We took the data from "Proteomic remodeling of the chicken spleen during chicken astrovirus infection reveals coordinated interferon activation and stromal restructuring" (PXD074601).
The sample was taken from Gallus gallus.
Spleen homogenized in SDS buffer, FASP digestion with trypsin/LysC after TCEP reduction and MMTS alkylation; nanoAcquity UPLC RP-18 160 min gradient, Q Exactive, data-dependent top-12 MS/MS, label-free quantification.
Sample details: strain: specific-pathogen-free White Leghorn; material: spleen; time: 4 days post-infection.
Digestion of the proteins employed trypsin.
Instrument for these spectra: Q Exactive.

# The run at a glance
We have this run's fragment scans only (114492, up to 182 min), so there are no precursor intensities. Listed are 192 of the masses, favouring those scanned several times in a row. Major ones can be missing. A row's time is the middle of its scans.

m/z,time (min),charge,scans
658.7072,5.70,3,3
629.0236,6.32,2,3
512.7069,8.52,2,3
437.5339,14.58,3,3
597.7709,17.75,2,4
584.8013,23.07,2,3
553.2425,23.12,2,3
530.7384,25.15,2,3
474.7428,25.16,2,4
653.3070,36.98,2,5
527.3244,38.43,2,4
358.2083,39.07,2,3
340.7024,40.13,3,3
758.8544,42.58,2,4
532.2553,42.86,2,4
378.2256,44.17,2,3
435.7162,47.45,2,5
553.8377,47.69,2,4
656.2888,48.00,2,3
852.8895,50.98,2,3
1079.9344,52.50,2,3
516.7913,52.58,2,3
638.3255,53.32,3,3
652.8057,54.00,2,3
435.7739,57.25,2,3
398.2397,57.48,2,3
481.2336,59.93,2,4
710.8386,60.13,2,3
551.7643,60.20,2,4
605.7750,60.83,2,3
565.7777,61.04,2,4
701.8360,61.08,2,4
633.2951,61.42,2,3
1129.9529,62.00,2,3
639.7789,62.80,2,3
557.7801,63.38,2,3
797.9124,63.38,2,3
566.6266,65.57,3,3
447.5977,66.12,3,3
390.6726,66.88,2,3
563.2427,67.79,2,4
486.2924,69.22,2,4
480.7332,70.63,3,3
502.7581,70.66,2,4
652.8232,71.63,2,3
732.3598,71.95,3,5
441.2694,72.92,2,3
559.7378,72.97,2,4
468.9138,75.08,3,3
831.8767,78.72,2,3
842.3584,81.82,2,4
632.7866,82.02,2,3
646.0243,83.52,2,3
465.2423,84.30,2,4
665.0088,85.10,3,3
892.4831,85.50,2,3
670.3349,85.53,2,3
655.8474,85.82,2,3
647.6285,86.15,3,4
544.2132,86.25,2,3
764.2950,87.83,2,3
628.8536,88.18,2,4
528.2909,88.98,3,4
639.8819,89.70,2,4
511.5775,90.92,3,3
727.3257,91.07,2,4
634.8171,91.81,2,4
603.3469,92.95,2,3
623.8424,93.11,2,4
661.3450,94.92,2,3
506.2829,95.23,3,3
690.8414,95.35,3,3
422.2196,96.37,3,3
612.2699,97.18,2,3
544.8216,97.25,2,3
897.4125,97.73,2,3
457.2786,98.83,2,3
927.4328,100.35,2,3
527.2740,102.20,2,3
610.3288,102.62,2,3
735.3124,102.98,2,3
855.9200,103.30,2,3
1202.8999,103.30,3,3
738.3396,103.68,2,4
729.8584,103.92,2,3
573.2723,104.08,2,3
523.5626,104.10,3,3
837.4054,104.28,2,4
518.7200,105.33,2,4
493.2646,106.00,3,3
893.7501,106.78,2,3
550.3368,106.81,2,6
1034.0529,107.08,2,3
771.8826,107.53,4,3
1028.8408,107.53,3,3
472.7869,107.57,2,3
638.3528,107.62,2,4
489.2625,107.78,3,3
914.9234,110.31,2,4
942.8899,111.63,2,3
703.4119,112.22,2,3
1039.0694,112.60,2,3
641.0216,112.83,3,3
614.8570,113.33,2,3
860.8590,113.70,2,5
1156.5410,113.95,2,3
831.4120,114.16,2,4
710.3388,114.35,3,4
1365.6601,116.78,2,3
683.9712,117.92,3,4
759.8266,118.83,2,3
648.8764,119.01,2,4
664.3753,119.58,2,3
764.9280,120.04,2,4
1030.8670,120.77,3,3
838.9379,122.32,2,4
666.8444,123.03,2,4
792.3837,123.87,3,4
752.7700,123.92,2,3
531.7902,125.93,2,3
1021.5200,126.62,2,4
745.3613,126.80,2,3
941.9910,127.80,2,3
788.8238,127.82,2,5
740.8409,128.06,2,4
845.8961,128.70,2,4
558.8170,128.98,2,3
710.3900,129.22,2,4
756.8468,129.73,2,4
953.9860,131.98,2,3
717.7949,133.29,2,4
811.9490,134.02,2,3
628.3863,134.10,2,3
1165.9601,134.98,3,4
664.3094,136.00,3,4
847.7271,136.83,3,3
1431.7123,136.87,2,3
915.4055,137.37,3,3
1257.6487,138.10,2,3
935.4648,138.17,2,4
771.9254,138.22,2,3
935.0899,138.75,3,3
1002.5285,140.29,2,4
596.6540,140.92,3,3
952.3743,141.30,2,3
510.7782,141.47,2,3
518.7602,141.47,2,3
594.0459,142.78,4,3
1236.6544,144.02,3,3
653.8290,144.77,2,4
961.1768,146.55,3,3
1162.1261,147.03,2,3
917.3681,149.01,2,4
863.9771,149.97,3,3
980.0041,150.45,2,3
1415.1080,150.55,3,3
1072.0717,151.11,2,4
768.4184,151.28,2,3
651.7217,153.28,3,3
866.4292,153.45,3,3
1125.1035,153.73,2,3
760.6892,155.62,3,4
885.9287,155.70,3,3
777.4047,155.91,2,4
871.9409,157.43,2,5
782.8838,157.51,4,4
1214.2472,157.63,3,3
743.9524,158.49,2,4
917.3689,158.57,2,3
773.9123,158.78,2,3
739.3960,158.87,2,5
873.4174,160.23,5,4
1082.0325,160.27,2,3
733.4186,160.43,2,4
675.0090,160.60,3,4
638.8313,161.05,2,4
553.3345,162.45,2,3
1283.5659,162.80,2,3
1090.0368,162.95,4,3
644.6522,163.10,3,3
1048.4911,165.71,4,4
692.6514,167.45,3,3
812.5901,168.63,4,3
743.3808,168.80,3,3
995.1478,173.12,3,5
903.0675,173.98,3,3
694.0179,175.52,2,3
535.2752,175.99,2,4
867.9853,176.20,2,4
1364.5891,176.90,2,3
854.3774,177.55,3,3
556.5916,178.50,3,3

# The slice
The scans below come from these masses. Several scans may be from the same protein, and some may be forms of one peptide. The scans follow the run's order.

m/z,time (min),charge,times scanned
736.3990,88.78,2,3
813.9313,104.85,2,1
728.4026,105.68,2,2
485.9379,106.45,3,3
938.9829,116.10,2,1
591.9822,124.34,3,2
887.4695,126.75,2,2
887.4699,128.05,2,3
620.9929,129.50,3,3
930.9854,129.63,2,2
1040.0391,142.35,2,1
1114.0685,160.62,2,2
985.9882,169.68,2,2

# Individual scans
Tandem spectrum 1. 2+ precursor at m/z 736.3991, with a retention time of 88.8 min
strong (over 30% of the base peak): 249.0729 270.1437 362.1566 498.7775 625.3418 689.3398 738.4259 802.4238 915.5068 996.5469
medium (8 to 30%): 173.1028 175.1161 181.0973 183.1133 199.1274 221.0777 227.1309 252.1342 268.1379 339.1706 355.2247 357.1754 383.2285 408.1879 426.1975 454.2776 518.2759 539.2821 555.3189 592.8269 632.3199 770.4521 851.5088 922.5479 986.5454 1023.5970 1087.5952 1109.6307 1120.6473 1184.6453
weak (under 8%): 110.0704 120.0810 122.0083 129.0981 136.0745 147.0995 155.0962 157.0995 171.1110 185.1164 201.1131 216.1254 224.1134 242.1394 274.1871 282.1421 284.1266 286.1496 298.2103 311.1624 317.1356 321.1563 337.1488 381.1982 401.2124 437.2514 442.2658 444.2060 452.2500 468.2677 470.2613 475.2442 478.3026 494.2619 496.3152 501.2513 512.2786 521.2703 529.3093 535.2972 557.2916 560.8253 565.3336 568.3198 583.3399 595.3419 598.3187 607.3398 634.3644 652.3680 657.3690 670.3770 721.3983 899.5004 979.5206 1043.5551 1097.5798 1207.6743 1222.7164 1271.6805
Best candidate: LSSPTAILGNPM[Oxidation]VR, probability 0.70 / LSSPTAILGNP[Oxidation]MVR, probability 0.25
The site of the modification is ambiguous.
From: Hemoglobin subunit beta (HBB, P02112) (or a close relative)
Annotated peaks (best match): {"y1": 175.1161, "b2-H2O": 183.1133, "b3-H2O": 270.1437, "y2": 274.1871, "internal-AIL": 298.2103, "internal-SPTA": 357.1754, "internal-PTAI": 383.2285, "y4-CH4SO": 454.2776, "internal-PTAIL": 496.3152, "y4-NH3": 501.2513, "y4": 518.2759, "y10-H2O 2+": 535.2972, "b6-H2O": 539.2821, "b6": 557.2916, "y11-CH4SO 2+": 560.8253, "y5-CH4SO": 568.3198, "y11 2+": 592.8269, "y6-CH4SO": 625.3418, "y5": 632.3199, "b7-H2O": 652.3680, "b7": 670.3770, "y6": 689.3398, "y7-CH4SO": 738.4259, "y7": 802.4238, "y8-CH4SO": 851.5088, "y8": 915.5068, "y9-CH4SO": 922.5479, "y9": 986.5454, "y10-CH4SO": 1023.5970, "y10": 1087.5952, "y11-CH4SO": 1120.6473, "y11": 1184.6453, "y12-CH4SO": 1207.6743, "y12": 1271.6805}

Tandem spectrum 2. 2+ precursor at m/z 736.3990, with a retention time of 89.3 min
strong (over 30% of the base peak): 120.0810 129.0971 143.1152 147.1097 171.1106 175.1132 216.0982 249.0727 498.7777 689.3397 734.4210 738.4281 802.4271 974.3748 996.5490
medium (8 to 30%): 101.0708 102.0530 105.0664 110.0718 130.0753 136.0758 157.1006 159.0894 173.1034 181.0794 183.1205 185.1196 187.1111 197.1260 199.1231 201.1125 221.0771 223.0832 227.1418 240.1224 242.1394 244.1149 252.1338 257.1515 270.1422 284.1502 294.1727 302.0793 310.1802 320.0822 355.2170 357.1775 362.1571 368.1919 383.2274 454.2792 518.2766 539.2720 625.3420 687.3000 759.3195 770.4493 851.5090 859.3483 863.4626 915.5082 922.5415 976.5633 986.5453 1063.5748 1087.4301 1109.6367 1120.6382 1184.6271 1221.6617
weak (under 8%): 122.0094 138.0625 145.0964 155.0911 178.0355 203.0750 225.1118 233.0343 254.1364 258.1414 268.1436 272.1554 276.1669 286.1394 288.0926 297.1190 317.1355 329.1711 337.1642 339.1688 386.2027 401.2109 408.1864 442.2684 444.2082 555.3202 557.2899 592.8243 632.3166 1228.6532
Best candidate: LSSPTAILGNPM[Oxidation]VR, probability 0.65 / LSSPTAILGNP[Oxidation]MVR, probability 0.20
The site of the modification is ambiguous.
From: Hemoglobin subunit beta (HBB, P02112) (or a close relative)
Annotated peaks (best match): {"b3-H2O": 270.1422, "y4-CH4SO": 454.2792, "y4": 518.2766, "b6": 557.2899, "y11 2+": 592.8243, "y6-CH4SO": 625.3420, "y5": 632.3166, "y6": 689.3397, "y7-CH4SO": 738.4281, "y7": 802.4271, "y8-CH4SO": 851.5090, "y8": 915.5082, "y9-CH4SO": 922.5415, "y9": 986.5453, "y11": 1184.6271}

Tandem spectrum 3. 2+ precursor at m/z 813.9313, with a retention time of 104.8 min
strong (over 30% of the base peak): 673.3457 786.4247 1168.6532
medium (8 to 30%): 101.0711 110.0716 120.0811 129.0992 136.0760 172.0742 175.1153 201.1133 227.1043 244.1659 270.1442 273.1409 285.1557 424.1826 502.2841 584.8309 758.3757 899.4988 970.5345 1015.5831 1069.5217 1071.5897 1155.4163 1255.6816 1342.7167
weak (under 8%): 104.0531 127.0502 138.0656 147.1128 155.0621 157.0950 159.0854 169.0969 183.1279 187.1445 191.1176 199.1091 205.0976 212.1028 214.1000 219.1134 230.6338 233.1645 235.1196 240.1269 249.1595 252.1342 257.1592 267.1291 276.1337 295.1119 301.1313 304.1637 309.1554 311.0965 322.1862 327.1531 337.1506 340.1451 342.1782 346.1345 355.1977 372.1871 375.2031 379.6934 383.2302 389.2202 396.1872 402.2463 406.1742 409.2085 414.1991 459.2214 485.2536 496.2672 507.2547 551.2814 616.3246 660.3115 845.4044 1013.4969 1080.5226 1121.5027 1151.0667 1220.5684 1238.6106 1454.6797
Best candidate: GNLSSPTAILGNPMVR, probability 0.99
From: Hemoglobin subunit beta (HBB, P02112) (or a close relative)
Annotated peaks: {"M immonium": 104.0531, "b2": 172.0742, "internal-PT": 199.1091, "internal-NP": 212.1028, "internal-PTA-H2O": 252.1342, "a3": 257.1592, "internal-PTA": 270.1442, "b3": 285.1557, "b4": 372.1871, "internal-PTAI": 383.2302, "b5": 459.2214, "y4-NH3": 485.2536, "y4": 502.2841, "y11 2+": 584.8309, "y5": 616.3246, "y6": 673.3457, "y7": 786.4247, "y10": 1071.5897, "y11": 1168.6532, "y12": 1255.6816, "y13": 1342.7167}

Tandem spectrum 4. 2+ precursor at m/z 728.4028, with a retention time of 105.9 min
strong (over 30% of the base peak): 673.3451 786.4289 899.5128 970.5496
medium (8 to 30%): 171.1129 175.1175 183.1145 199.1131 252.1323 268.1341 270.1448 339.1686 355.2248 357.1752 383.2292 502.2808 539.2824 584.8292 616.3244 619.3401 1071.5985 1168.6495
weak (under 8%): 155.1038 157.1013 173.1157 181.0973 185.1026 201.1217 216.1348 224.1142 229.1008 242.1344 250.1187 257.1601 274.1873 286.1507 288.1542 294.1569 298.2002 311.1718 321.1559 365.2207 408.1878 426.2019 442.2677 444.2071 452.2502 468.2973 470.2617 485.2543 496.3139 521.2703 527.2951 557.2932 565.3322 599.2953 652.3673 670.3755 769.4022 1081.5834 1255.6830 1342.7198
Against scan 3, this peptide measures about 171.06 Da lighter. Recurring here: that scan's y5, y6, y7, y10, y11, y11 2+, y12 and y13.
Best candidate: LSSPTAILGNPMVR, probability 0.99
From: Hemoglobin subunit beta (HBB, P02112) (or a close relative)
Annotated peaks: {"internal-LG": 171.1129, "y1": 175.1175, "b2-H2O": 183.1145, "b2": 201.1217, "internal-PM": 229.1008, "y2-NH3": 257.1601, "b3-H2O": 270.1448, "y2": 274.1873, "b3": 288.1542, "internal-SPTA": 357.1752, "internal-PTAI": 383.2292, "y4-NH3": 485.2543, "internal-PTAIL": 496.3139, "y4": 502.2808, "y10-H2O 2+": 527.2951, "b6-H2O": 539.2824, "b6": 557.2932, "y11 2+": 584.8292, "y5-NH3": 599.2953, "y5": 616.3244, "y12-H2O 2+": 619.3401, "b7-H2O": 652.3673, "b7": 670.3755, "y6": 673.3451, "y7-NH3": 769.4022, "y7": 786.4289, "y8": 899.5128, "y9": 970.5496, "y10": 1071.5985, "y11": 1168.6495, "y12": 1255.6830, "y13": 1342.7198}

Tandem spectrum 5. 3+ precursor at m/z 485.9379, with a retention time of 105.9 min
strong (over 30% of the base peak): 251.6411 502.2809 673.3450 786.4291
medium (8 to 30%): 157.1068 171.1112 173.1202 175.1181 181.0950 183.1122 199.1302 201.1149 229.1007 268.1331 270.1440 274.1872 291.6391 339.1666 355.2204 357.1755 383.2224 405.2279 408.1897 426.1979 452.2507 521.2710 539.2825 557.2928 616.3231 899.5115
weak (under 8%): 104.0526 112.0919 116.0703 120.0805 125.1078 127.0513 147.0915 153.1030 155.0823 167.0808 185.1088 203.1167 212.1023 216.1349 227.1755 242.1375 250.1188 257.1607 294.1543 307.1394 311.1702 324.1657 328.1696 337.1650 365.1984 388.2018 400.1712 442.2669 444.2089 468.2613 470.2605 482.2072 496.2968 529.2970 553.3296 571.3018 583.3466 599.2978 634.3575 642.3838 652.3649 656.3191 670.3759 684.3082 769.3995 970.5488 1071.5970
The same neutral mass as scan 4, at another charge and at about the same time. Shared peaks include scan 4's y2, y4, y5, y6, y7, y8, y9 and y10.
Best candidate: LSSPTAILGNPMVR, probability 0.99
From: Hemoglobin subunit beta (HBB, P02112) (or a close relative)
Annotated peaks: {"M immonium": 104.0526, "y1-H2O": 157.1068, "internal-LG": 171.1112, "y1": 175.1181, "b2-H2O": 183.1122, "y3 2+": 203.1167, "internal-NP": 212.1023, "internal-IL": 227.1755, "internal-PM": 229.1007, "y4 2+": 251.6411, "y2-NH3": 257.1607, "b3-H2O": 270.1440, "y2": 274.1872, "internal-PMV": 328.1696, "internal-SPTA": 357.1755, "y3-NH3": 388.2018, "y3": 405.2279, "y4": 502.2809, "a6": 529.2970, "b6-H2O": 539.2825, "b6": 557.2928, "y5-NH3": 599.2978, "y5": 616.3231, "a7": 642.3838, "b7-H2O": 652.3649, "y6-NH3": 656.3191, "b7": 670.3759, "y6": 673.3450, "y7-NH3": 769.3995, "y7": 786.4291, "y8": 899.5115, "y9": 970.5488, "y10": 1071.5970}

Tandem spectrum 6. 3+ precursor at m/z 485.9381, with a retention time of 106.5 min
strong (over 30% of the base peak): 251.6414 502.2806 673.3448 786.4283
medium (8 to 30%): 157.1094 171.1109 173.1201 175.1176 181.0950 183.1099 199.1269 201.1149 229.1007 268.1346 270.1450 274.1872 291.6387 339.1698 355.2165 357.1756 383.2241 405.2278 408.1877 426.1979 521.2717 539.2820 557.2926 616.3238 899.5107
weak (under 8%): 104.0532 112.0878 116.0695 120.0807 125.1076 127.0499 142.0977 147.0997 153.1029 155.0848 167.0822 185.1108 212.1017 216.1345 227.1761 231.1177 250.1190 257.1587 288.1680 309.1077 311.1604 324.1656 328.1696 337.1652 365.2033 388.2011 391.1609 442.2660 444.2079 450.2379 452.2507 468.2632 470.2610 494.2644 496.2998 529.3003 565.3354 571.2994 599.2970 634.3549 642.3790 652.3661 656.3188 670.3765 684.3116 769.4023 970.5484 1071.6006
Same precursor as scan 5. Shared peaks include scan 5's y4, y4 2+, y5, y6, y7, y8, y9 and y10.
Best candidate: LSSPTAILGNPMVR, probability 0.99
From: Hemoglobin subunit beta (HBB, P02112) (or a close relative)
Annotated peaks: {"M immonium": 104.0532, "R-NH3 immonium": 112.0878, "y1-H2O": 157.1094, "internal-LG": 171.1109, "y1": 175.1176, "b2-H2O": 183.1099, "internal-NP": 212.1017, "internal-IL": 227.1761, "internal-PM": 229.1007, "internal-MV": 231.1177, "y4 2+": 251.6414, "y2-NH3": 257.1587, "b3-H2O": 270.1450, "y2": 274.1872, "internal-PMV": 328.1696, "internal-SPTA": 357.1756, "y3-NH3": 388.2011, "y3": 405.2278, "y4": 502.2806, "a6": 529.3003, "b6-H2O": 539.2820, "b6": 557.2926, "y5-NH3": 599.2970, "y5": 616.3238, "a7": 642.3790, "b7-H2O": 652.3661, "y6-NH3": 656.3188, "b7": 670.3765, "y6": 673.3448, "y7-NH3": 769.4023, "y7": 786.4283, "y8": 899.5107, "y9": 970.5484, "y10": 1071.6006}

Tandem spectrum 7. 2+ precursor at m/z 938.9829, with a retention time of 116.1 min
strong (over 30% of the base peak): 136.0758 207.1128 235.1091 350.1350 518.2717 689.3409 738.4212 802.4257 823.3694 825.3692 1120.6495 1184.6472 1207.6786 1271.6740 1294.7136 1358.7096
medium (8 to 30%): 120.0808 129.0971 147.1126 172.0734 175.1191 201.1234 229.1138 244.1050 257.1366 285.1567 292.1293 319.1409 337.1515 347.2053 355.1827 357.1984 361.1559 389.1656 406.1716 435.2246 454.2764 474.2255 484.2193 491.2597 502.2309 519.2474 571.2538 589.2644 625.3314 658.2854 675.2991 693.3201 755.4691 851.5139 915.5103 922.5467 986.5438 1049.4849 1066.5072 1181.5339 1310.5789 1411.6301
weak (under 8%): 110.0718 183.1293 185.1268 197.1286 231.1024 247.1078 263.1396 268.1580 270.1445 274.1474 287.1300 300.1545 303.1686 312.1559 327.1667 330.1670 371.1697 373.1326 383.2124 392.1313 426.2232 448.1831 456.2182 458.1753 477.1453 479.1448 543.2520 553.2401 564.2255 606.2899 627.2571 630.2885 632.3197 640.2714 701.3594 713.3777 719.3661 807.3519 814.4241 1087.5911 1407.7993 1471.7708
Best candidate: SFGNLSSPTAILGNPM[Oxidation]VR, probability 0.70 / SFGNLSSPTAILGNP[Oxidation]MVR, probability 0.30
The site of the modification is ambiguous.
From: Hemoglobin subunit beta (HBB, P02112) (or a close relative)
Annotated peaks (best match): {"F immonium": 120.0808, "y1": 175.1191, "a2": 207.1128, "b2": 235.1091, "internal-PTA": 270.1445, "internal-GNL": 285.1567, "b3": 292.1293, "internal-FGN": 319.1409, "b4": 406.1716, "y4-CH4SO": 454.2764, "b5-NH3": 502.2309, "y4": 518.2717, "b6-NH3": 589.2644, "b6": 606.2899, "y5": 632.3197, "y6": 689.3409, "b7": 693.3201, "y7-CH4SO": 738.4212, "y7": 802.4257, "y8-CH4SO": 851.5139, "y8": 915.5103, "y9-CH4SO": 922.5467, "y9": 986.5438, "y10": 1087.5911, "y11-CH4SO": 1120.6495, "y11": 1184.6472, "y12-CH4SO": 1207.6786, "y12": 1271.6740, "y13-CH4SO": 1294.7136, "y13": 1358.7096, "y14-CH4SO": 1407.7993}

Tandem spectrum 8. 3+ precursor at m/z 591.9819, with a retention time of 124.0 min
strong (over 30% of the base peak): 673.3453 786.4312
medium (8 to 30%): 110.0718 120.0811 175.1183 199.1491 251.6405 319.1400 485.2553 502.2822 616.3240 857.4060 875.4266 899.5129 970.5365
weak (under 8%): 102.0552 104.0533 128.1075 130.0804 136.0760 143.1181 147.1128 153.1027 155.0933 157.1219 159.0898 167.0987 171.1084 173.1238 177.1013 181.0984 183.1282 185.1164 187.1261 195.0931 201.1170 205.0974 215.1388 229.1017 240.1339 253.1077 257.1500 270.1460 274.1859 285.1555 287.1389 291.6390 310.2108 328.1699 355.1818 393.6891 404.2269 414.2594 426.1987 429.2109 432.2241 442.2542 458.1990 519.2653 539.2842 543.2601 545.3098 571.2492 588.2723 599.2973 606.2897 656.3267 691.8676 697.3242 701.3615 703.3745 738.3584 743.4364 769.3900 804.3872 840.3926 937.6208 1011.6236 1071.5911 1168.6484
Relative to scan 3, the neutral mass is about 147.08 Da heavier. The peaks in common include that scan's y4, y5, y6, y7, y10 and y11. Shifted by that mass: that scan's b3 to 432.2241 (b4 here), b5 to 606.2897 (b6 here).
Best candidate: FGNLSSPTAILGNPMVR, probability 0.99
From: Hemoglobin subunit beta (HBB, P02112) (or a close relative)
Annotated peaks: {"M immonium": 104.0533, "F immonium": 120.0811, "y1": 175.1183, "a2": 177.1013, "b2": 205.0974, "internal-PM": 229.1017, "y4 2+": 251.6405, "internal-PTA": 270.1460, "y2": 274.1859, "internal-GNL": 285.1555, "b3": 319.1400, "internal-PMV": 328.1699, "a4": 404.2269, "b4": 432.2241, "y4-NH3": 485.2553, "y4": 502.2822, "b6-H2O": 588.2723, "y5-NH3": 599.2973, "b6": 606.2897, "y5": 616.3240, "y6-NH3": 656.3267, "y6": 673.3453, "y7": 786.4312, "b8": 804.3872, "b9-H2O": 857.4060, "b9": 875.4266, "y8": 899.5129, "y9": 970.5365, "y10": 1071.5911, "y11": 1168.6484}

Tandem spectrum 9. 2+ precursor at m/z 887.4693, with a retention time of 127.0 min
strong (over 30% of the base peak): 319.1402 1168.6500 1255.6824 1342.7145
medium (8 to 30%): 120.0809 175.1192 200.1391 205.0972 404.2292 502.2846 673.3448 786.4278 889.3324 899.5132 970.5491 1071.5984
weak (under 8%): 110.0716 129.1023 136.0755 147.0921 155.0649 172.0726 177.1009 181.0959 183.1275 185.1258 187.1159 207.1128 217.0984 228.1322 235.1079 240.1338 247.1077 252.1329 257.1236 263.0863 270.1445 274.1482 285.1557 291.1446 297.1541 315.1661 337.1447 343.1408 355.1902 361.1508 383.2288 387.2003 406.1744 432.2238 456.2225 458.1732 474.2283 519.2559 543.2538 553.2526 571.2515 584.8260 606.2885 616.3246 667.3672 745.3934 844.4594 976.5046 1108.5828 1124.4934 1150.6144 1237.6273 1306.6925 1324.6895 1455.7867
Same neutral mass as scan 8, in a different charge state, but 3 min later. Recurring here: scan 8's y4, y5, y6, y7, y8, y9, y10 and y11.
Best candidate: FGNLSSPTAILGNPMVR, probability 0.99
From: Hemoglobin subunit beta (HBB, P02112) (or a close relative)
Annotated peaks: {"F immonium": 120.0809, "internal-GN": 172.0726, "y1": 175.1192, "a2": 177.1009, "internal-NL-CO": 200.1391, "b2": 205.0972, "internal-NL": 228.1322, "internal-PTA-H2O": 252.1329, "internal-PTA": 270.1445, "internal-GNL": 285.1557, "a3": 291.1446, "internal-NLS-H2O": 297.1541, "internal-NLS": 315.1661, "b3": 319.1402, "internal-NPM": 343.1408, "internal-PTAI": 383.2288, "a4": 404.2292, "b4": 432.2238, "y4": 502.2846, "b5": 519.2559, "y11 2+": 584.8260, "b6": 606.2885, "y5": 616.3246, "y6": 673.3448, "y7": 786.4278, "y8": 899.5132, "y9": 970.5491, "y10": 1071.5984, "y11": 1168.6500, "y12": 1255.6824, "y13": 1342.7145, "y14": 1455.7867}

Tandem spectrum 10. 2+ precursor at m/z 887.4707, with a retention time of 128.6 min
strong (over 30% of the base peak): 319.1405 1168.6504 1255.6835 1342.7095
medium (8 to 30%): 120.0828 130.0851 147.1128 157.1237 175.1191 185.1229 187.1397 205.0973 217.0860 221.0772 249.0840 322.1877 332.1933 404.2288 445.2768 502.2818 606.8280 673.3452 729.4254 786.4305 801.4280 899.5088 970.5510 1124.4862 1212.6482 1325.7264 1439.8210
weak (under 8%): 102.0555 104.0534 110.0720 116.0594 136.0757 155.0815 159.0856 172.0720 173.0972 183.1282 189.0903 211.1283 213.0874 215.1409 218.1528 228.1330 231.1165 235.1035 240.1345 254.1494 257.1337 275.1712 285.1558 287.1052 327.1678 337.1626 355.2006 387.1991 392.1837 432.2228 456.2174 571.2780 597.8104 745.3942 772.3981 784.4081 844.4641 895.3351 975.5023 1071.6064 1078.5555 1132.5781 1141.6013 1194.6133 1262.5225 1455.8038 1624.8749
Same precursor as scan 9, but 2 min later. The peaks in common include scan 9's y7, y8, y9, y10, y11, y12, y13 and y14.
Best candidate: FGNLSSPTAILGNPMVR, probability 0.99
From: Hemoglobin subunit beta (HBB, P02112) (or a close relative)
Annotated peaks: {"M immonium": 104.0534, "F immonium": 120.0828, "internal-GN": 172.0720, "y1": 175.1191, "b2": 205.0973, "internal-NL": 228.1330, "internal-MV": 231.1165, "internal-GNL": 285.1558, "b3": 319.1405, "a4": 404.2288, "b4": 432.2228, "y4": 502.2818, "y6": 673.3452, "y7": 786.4305, "y8": 899.5088, "y9": 970.5510, "y10": 1071.6064, "y11": 1168.6504, "y12": 1255.6835, "y13": 1342.7095, "y14": 1455.8038}

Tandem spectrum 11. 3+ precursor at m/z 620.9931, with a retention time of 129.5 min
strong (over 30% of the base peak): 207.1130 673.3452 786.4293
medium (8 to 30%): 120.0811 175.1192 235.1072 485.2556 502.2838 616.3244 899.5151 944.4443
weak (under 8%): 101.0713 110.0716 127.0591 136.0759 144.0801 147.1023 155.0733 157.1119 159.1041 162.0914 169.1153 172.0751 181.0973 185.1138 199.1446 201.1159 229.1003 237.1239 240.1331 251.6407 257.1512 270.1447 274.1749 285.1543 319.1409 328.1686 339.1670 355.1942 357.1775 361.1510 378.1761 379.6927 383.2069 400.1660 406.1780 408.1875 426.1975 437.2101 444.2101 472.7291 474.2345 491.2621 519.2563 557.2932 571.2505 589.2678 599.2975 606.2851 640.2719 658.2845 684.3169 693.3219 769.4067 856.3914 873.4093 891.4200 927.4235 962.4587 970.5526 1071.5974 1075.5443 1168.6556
Compared with scan 10, this peptide measures about 87.03 Da heavier. Recurring here: scan 10's y1, y4, y6, y7, y8, y9, y10 and y11. Moved by the same mass: that scan's b4 to 519.2563 (b5 here).
Best candidate: SFGNLSSPTAILGNPMVR, probability 0.99
From: Hemoglobin subunit beta (HBB, P02112) (or a close relative)
Annotated peaks: {"F immonium": 120.0811, "y1": 175.1192, "a2": 207.1130, "internal-PM": 229.1003, "b2": 235.1072, "internal-PTA": 270.1447, "internal-GNL": 285.1543, "internal-FGN": 319.1409, "internal-PMV": 328.1686, "internal-SPTA": 357.1775, "internal-GNPM": 400.1660, "y4-NH3": 485.2556, "a5": 491.2621, "y4": 502.2838, "b5": 519.2563, "b6-NH3": 589.2678, "y5-NH3": 599.2975, "b6": 606.2851, "y5": 616.3244, "y6": 673.3452, "b7": 693.3219, "y7-NH3": 769.4067, "y7": 786.4293, "b9-H2O": 873.4093, "b9": 891.4200, "y8": 899.5151, "b10-H2O": 944.4443, "b10": 962.4587, "y9": 970.5526, "y10": 1071.5974, "b11": 1075.5443, "y11": 1168.6556}

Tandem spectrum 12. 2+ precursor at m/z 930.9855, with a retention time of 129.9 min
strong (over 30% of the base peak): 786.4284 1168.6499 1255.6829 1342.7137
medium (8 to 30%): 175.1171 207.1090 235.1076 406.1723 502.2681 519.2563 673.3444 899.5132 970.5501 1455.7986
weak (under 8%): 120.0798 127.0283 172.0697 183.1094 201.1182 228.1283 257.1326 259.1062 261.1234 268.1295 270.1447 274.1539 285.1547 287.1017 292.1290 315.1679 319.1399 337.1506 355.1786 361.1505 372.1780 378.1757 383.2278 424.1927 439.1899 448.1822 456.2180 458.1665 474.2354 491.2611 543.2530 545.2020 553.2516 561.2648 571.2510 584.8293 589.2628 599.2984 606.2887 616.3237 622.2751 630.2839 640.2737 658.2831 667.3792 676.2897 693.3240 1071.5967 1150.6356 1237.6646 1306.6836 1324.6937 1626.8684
Same neutral mass as scan 11, at another charge and at about the same time. The peaks in common include scan 11's y1, y5, y6, y7, y8, y9, y10 and y11.
Best candidate: SFGNLSSPTAILGNPMVR, probability 0.99
From: Hemoglobin subunit beta (HBB, P02112) (or a close relative)
Annotated peaks: {"F immonium": 120.0798, "internal-GN": 172.0697, "y1": 175.1171, "b2": 235.1076, "internal-PTA": 270.1447, "internal-GNL": 285.1547, "b3": 292.1290, "internal-NLS": 315.1679, "internal-FGN": 319.1399, "a4": 378.1757, "internal-PTAI": 383.2278, "b4": 406.1723, "a5": 491.2611, "b5": 519.2563, "y11 2+": 584.8293, "b6-NH3": 589.2628, "y5-NH3": 599.2984, "b6": 606.2887, "y5": 616.3237, "y6": 673.3444, "b7-NH3": 676.2897, "b7": 693.3240, "y7": 786.4284, "y8": 899.5132, "y9": 970.5501, "y10": 1071.5967, "y11-H2O": 1150.6356, "y11": 1168.6499, "y12-H2O": 1237.6646, "y12": 1255.6829, "y13-H2O": 1324.6937, "y13": 1342.7137, "y14": 1455.7986, "y16": 1626.8684}

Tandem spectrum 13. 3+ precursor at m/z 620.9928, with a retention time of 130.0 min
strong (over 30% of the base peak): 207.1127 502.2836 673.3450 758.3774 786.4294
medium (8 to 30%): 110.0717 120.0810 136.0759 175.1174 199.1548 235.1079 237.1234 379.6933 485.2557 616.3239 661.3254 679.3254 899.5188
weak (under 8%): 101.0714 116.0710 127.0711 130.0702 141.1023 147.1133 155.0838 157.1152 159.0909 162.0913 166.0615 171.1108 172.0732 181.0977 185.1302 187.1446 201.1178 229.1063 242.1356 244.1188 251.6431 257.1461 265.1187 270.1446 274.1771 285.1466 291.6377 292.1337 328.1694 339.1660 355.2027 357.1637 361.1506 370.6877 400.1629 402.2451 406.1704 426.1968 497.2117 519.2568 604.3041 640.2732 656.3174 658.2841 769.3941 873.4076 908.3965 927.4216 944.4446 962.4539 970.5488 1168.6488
The same neutral mass as scan 12, at another charge and at about the same time. Recurring here: that scan's b5, y1, y5, y6, y7, y8, y9 and y11.
Best candidate: SFGNLSSPTAILGNPMVR, probability 0.99
From: Hemoglobin subunit beta (HBB, P02112) (or a close relative)
Annotated peaks: {"F immonium": 120.0810, "internal-LG": 171.1108, "internal-GN": 172.0732, "y1": 175.1174, "internal-AI": 185.1302, "a2": 207.1127, "b2": 235.1079, "y4 2+": 251.6431, "internal-PTA": 270.1446, "b3": 292.1337, "internal-PMV": 328.1694, "internal-GNPM": 400.1629, "b4": 406.1704, "y4-NH3": 485.2557, "y4": 502.2836, "b5": 519.2568, "y5": 616.3239, "y6-NH3": 656.3174, "y6": 673.3450, "y7-NH3": 769.3941, "y7": 786.4294, "b9-H2O": 873.4076, "y8": 899.5188, "b10-H2O": 944.4446, "b10": 962.4539, "y9": 970.5488, "y11": 1168.6488}

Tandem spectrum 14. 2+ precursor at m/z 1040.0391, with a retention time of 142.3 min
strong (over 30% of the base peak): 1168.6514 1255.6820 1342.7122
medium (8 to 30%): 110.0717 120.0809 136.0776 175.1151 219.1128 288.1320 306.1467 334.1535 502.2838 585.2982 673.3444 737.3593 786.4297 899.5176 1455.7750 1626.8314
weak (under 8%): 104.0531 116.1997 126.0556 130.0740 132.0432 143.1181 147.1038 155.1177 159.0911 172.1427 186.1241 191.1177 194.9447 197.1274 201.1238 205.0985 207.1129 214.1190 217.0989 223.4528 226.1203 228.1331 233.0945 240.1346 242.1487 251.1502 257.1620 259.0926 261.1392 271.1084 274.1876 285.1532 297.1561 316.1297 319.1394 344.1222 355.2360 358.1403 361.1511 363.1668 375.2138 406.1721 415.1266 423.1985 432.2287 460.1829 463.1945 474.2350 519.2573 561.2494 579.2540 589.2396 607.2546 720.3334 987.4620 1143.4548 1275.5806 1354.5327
Compared with scan 11, this peptide measures about 218.11 Da heavier. Recurring here: that scan's y4, y6, y7, y8 and y11. Moved by the same mass: that scan's b5 to 737.3593 (b7 here).
Best candidate: FASFGNLSSPTAILGNPMVR, probability 0.99
From: Hemoglobin subunit beta (HBB, P02112) (or a close relative)
Annotated peaks: {"M immonium": 104.0531, "F immonium": 120.0809, "a2": 191.1177, "internal-LS": 201.1238, "internal-FG": 205.0985, "b2": 219.1128, "internal-NL": 228.1331, "y2-NH3": 257.1620, "y2": 274.1876, "internal-GNL": 285.1532, "b3-H2O": 288.1320, "b3": 306.1467, "internal-FGN": 319.1394, "internal-AILG": 355.2360, "internal-ASFG": 363.1668, "internal-SFGN": 406.1721, "y4": 502.2838, "b6-NH3": 607.2546, "y6": 673.3444, "b7-NH3": 720.3334, "b7": 737.3593, "y7": 786.4297, "y8": 899.5176, "y11": 1168.6514, "y12": 1255.6820, "y13": 1342.7122}

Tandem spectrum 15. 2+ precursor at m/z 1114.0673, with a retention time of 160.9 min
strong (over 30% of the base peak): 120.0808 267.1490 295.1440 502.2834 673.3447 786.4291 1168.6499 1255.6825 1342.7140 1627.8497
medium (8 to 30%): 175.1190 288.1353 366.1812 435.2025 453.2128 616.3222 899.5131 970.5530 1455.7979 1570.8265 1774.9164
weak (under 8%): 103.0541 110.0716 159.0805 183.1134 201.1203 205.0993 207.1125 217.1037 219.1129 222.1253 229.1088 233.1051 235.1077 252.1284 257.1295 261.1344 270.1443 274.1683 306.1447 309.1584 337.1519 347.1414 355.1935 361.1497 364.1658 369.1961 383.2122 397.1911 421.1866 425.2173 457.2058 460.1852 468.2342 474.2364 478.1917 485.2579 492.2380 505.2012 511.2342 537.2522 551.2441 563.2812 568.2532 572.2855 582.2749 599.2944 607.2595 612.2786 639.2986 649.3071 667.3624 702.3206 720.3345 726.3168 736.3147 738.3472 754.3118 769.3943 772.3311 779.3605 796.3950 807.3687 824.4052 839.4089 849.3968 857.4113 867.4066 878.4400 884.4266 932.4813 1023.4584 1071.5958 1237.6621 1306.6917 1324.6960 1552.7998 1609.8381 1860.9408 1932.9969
Relative to scan 14, the neutral mass is about 148.06 Da heavier. The peaks in common include scan 14's y4, y6, y7, y8, y11, y12 and y13.
Best candidate: FFASFGN[Deamidated]LSSPTAILGNPMVR, probability 0.99
From: Hemoglobin subunit beta (HBB, P02112) (or a close relative)
Annotated peaks: {"F immonium": 120.0808, "y1": 175.1190, "internal-FG": 205.0993, "internal-SF-CO": 207.1125, "internal-FA": 219.1129, "internal-SF": 235.1077, "a2": 267.1490, "internal-PTA": 270.1443, "internal-FAS-H2O": 288.1353, "b2": 295.1440, "internal-FAS": 306.1447, "b3": 366.1812, "a4": 425.2173, "b4-H2O": 435.2025, "b4": 453.2128, "y4-NH3": 485.2579, "y4": 502.2834, "b5-H2O": 582.2749, "y5-NH3": 599.2944, "y5": 616.3222, "b6-H2O": 639.2986, "y6": 673.3447, "b7": 772.3311, "y7": 786.4291, "b8-H2O": 867.4066, "y8": 899.5131, "y9": 970.5530, "y10": 1071.5958, "y11": 1168.6499, "y12-H2O": 1237.6621, "y12": 1255.6825, "y13-H2O": 1324.6960, "y13": 1342.7140, "y14": 1455.7979, "y15": 1570.8265, "y16-H2O": 1609.8381, "y16": 1627.8497, "y17": 1774.9164, "y19": 1932.9969}

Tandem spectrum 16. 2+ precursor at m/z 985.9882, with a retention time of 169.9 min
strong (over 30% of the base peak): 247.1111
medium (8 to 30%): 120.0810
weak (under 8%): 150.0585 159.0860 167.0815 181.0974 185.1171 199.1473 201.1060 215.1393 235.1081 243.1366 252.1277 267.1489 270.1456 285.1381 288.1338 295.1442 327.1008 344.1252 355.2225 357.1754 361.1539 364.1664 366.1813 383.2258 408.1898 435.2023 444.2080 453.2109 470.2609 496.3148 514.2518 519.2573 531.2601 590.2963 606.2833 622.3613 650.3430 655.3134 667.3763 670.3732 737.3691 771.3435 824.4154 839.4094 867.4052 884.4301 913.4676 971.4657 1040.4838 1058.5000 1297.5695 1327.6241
Against scan 15, this peptide measures about 256.16 Da lighter. Recurring here: scan 15's b2, b3 and b4.
Best candidate: FFASFGNLSSPTAILGNPM, probability 0.99
From: Hemoglobin subunit beta (HBB, P02112) (or a close relative)
Annotated peaks: {"F immonium": 120.0810, "y1": 150.0585, "internal-SF": 235.1081, "y2": 247.1111, "a2": 267.1489, "internal-PTA": 270.1456, "b2": 295.1442, "y3-NH3": 344.1252, "internal-SPTA": 357.1754, "y3": 361.1539, "b3": 366.1813, "internal-PTAI": 383.2258, "b4-H2O": 435.2023, "b4": 453.2109, "internal-PTAIL": 496.3148, "y5": 531.2601, "b7": 771.3435, "b8-NH3": 867.4052, "b8": 884.4301, "b9": 971.4657, "b10-H2O": 1040.4838, "b10": 1058.5000, "b13": 1327.6241}

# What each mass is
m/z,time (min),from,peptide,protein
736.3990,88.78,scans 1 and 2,LSSPTAILGNPM[Oxidation]VR (site uncertain),HBB (or a close relative)
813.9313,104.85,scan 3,GNLSSPTAILGNPMVR,HBB (or a close relative)
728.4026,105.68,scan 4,LSSPTAILGNPMVR,HBB (or a close relative)
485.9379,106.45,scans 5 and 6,LSSPTAILGNPMVR,HBB (or a close relative)
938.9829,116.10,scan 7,SFGNLSSPTAILGNPM[Oxidation]VR (site uncertain),HBB (or a close relative)
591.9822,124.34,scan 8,FGNLSSPTAILGNPMVR,HBB (or a close relative)
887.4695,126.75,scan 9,FGNLSSPTAILGNPMVR,HBB (or a close relative)
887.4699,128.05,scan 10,FGNLSSPTAILGNPMVR,HBB (or a close relative)
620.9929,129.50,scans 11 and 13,SFGNLSSPTAILGNPMVR,HBB (or a close relative)
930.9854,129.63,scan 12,SFGNLSSPTAILGNPMVR,HBB (or a close relative)
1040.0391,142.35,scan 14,FASFGNLSSPTAILGNPMVR,HBB (or a close relative)
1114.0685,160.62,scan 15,FFASFGN[Deamidated]LSSPTAILGNPMVR,HBB (or a close relative)
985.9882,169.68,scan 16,FFASFGNLSSPTAILGNPM,HBB (or a close relative)

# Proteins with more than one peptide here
- Scans 1, 2, 3, 4, 5, 6, 7, 8, 9, 10, 11, 12, 13, 14, 15 and 16: 7 peptides of Hemoglobin subunit beta (HBB, P02112). These scans cover residues 42-62 of its 147 residues.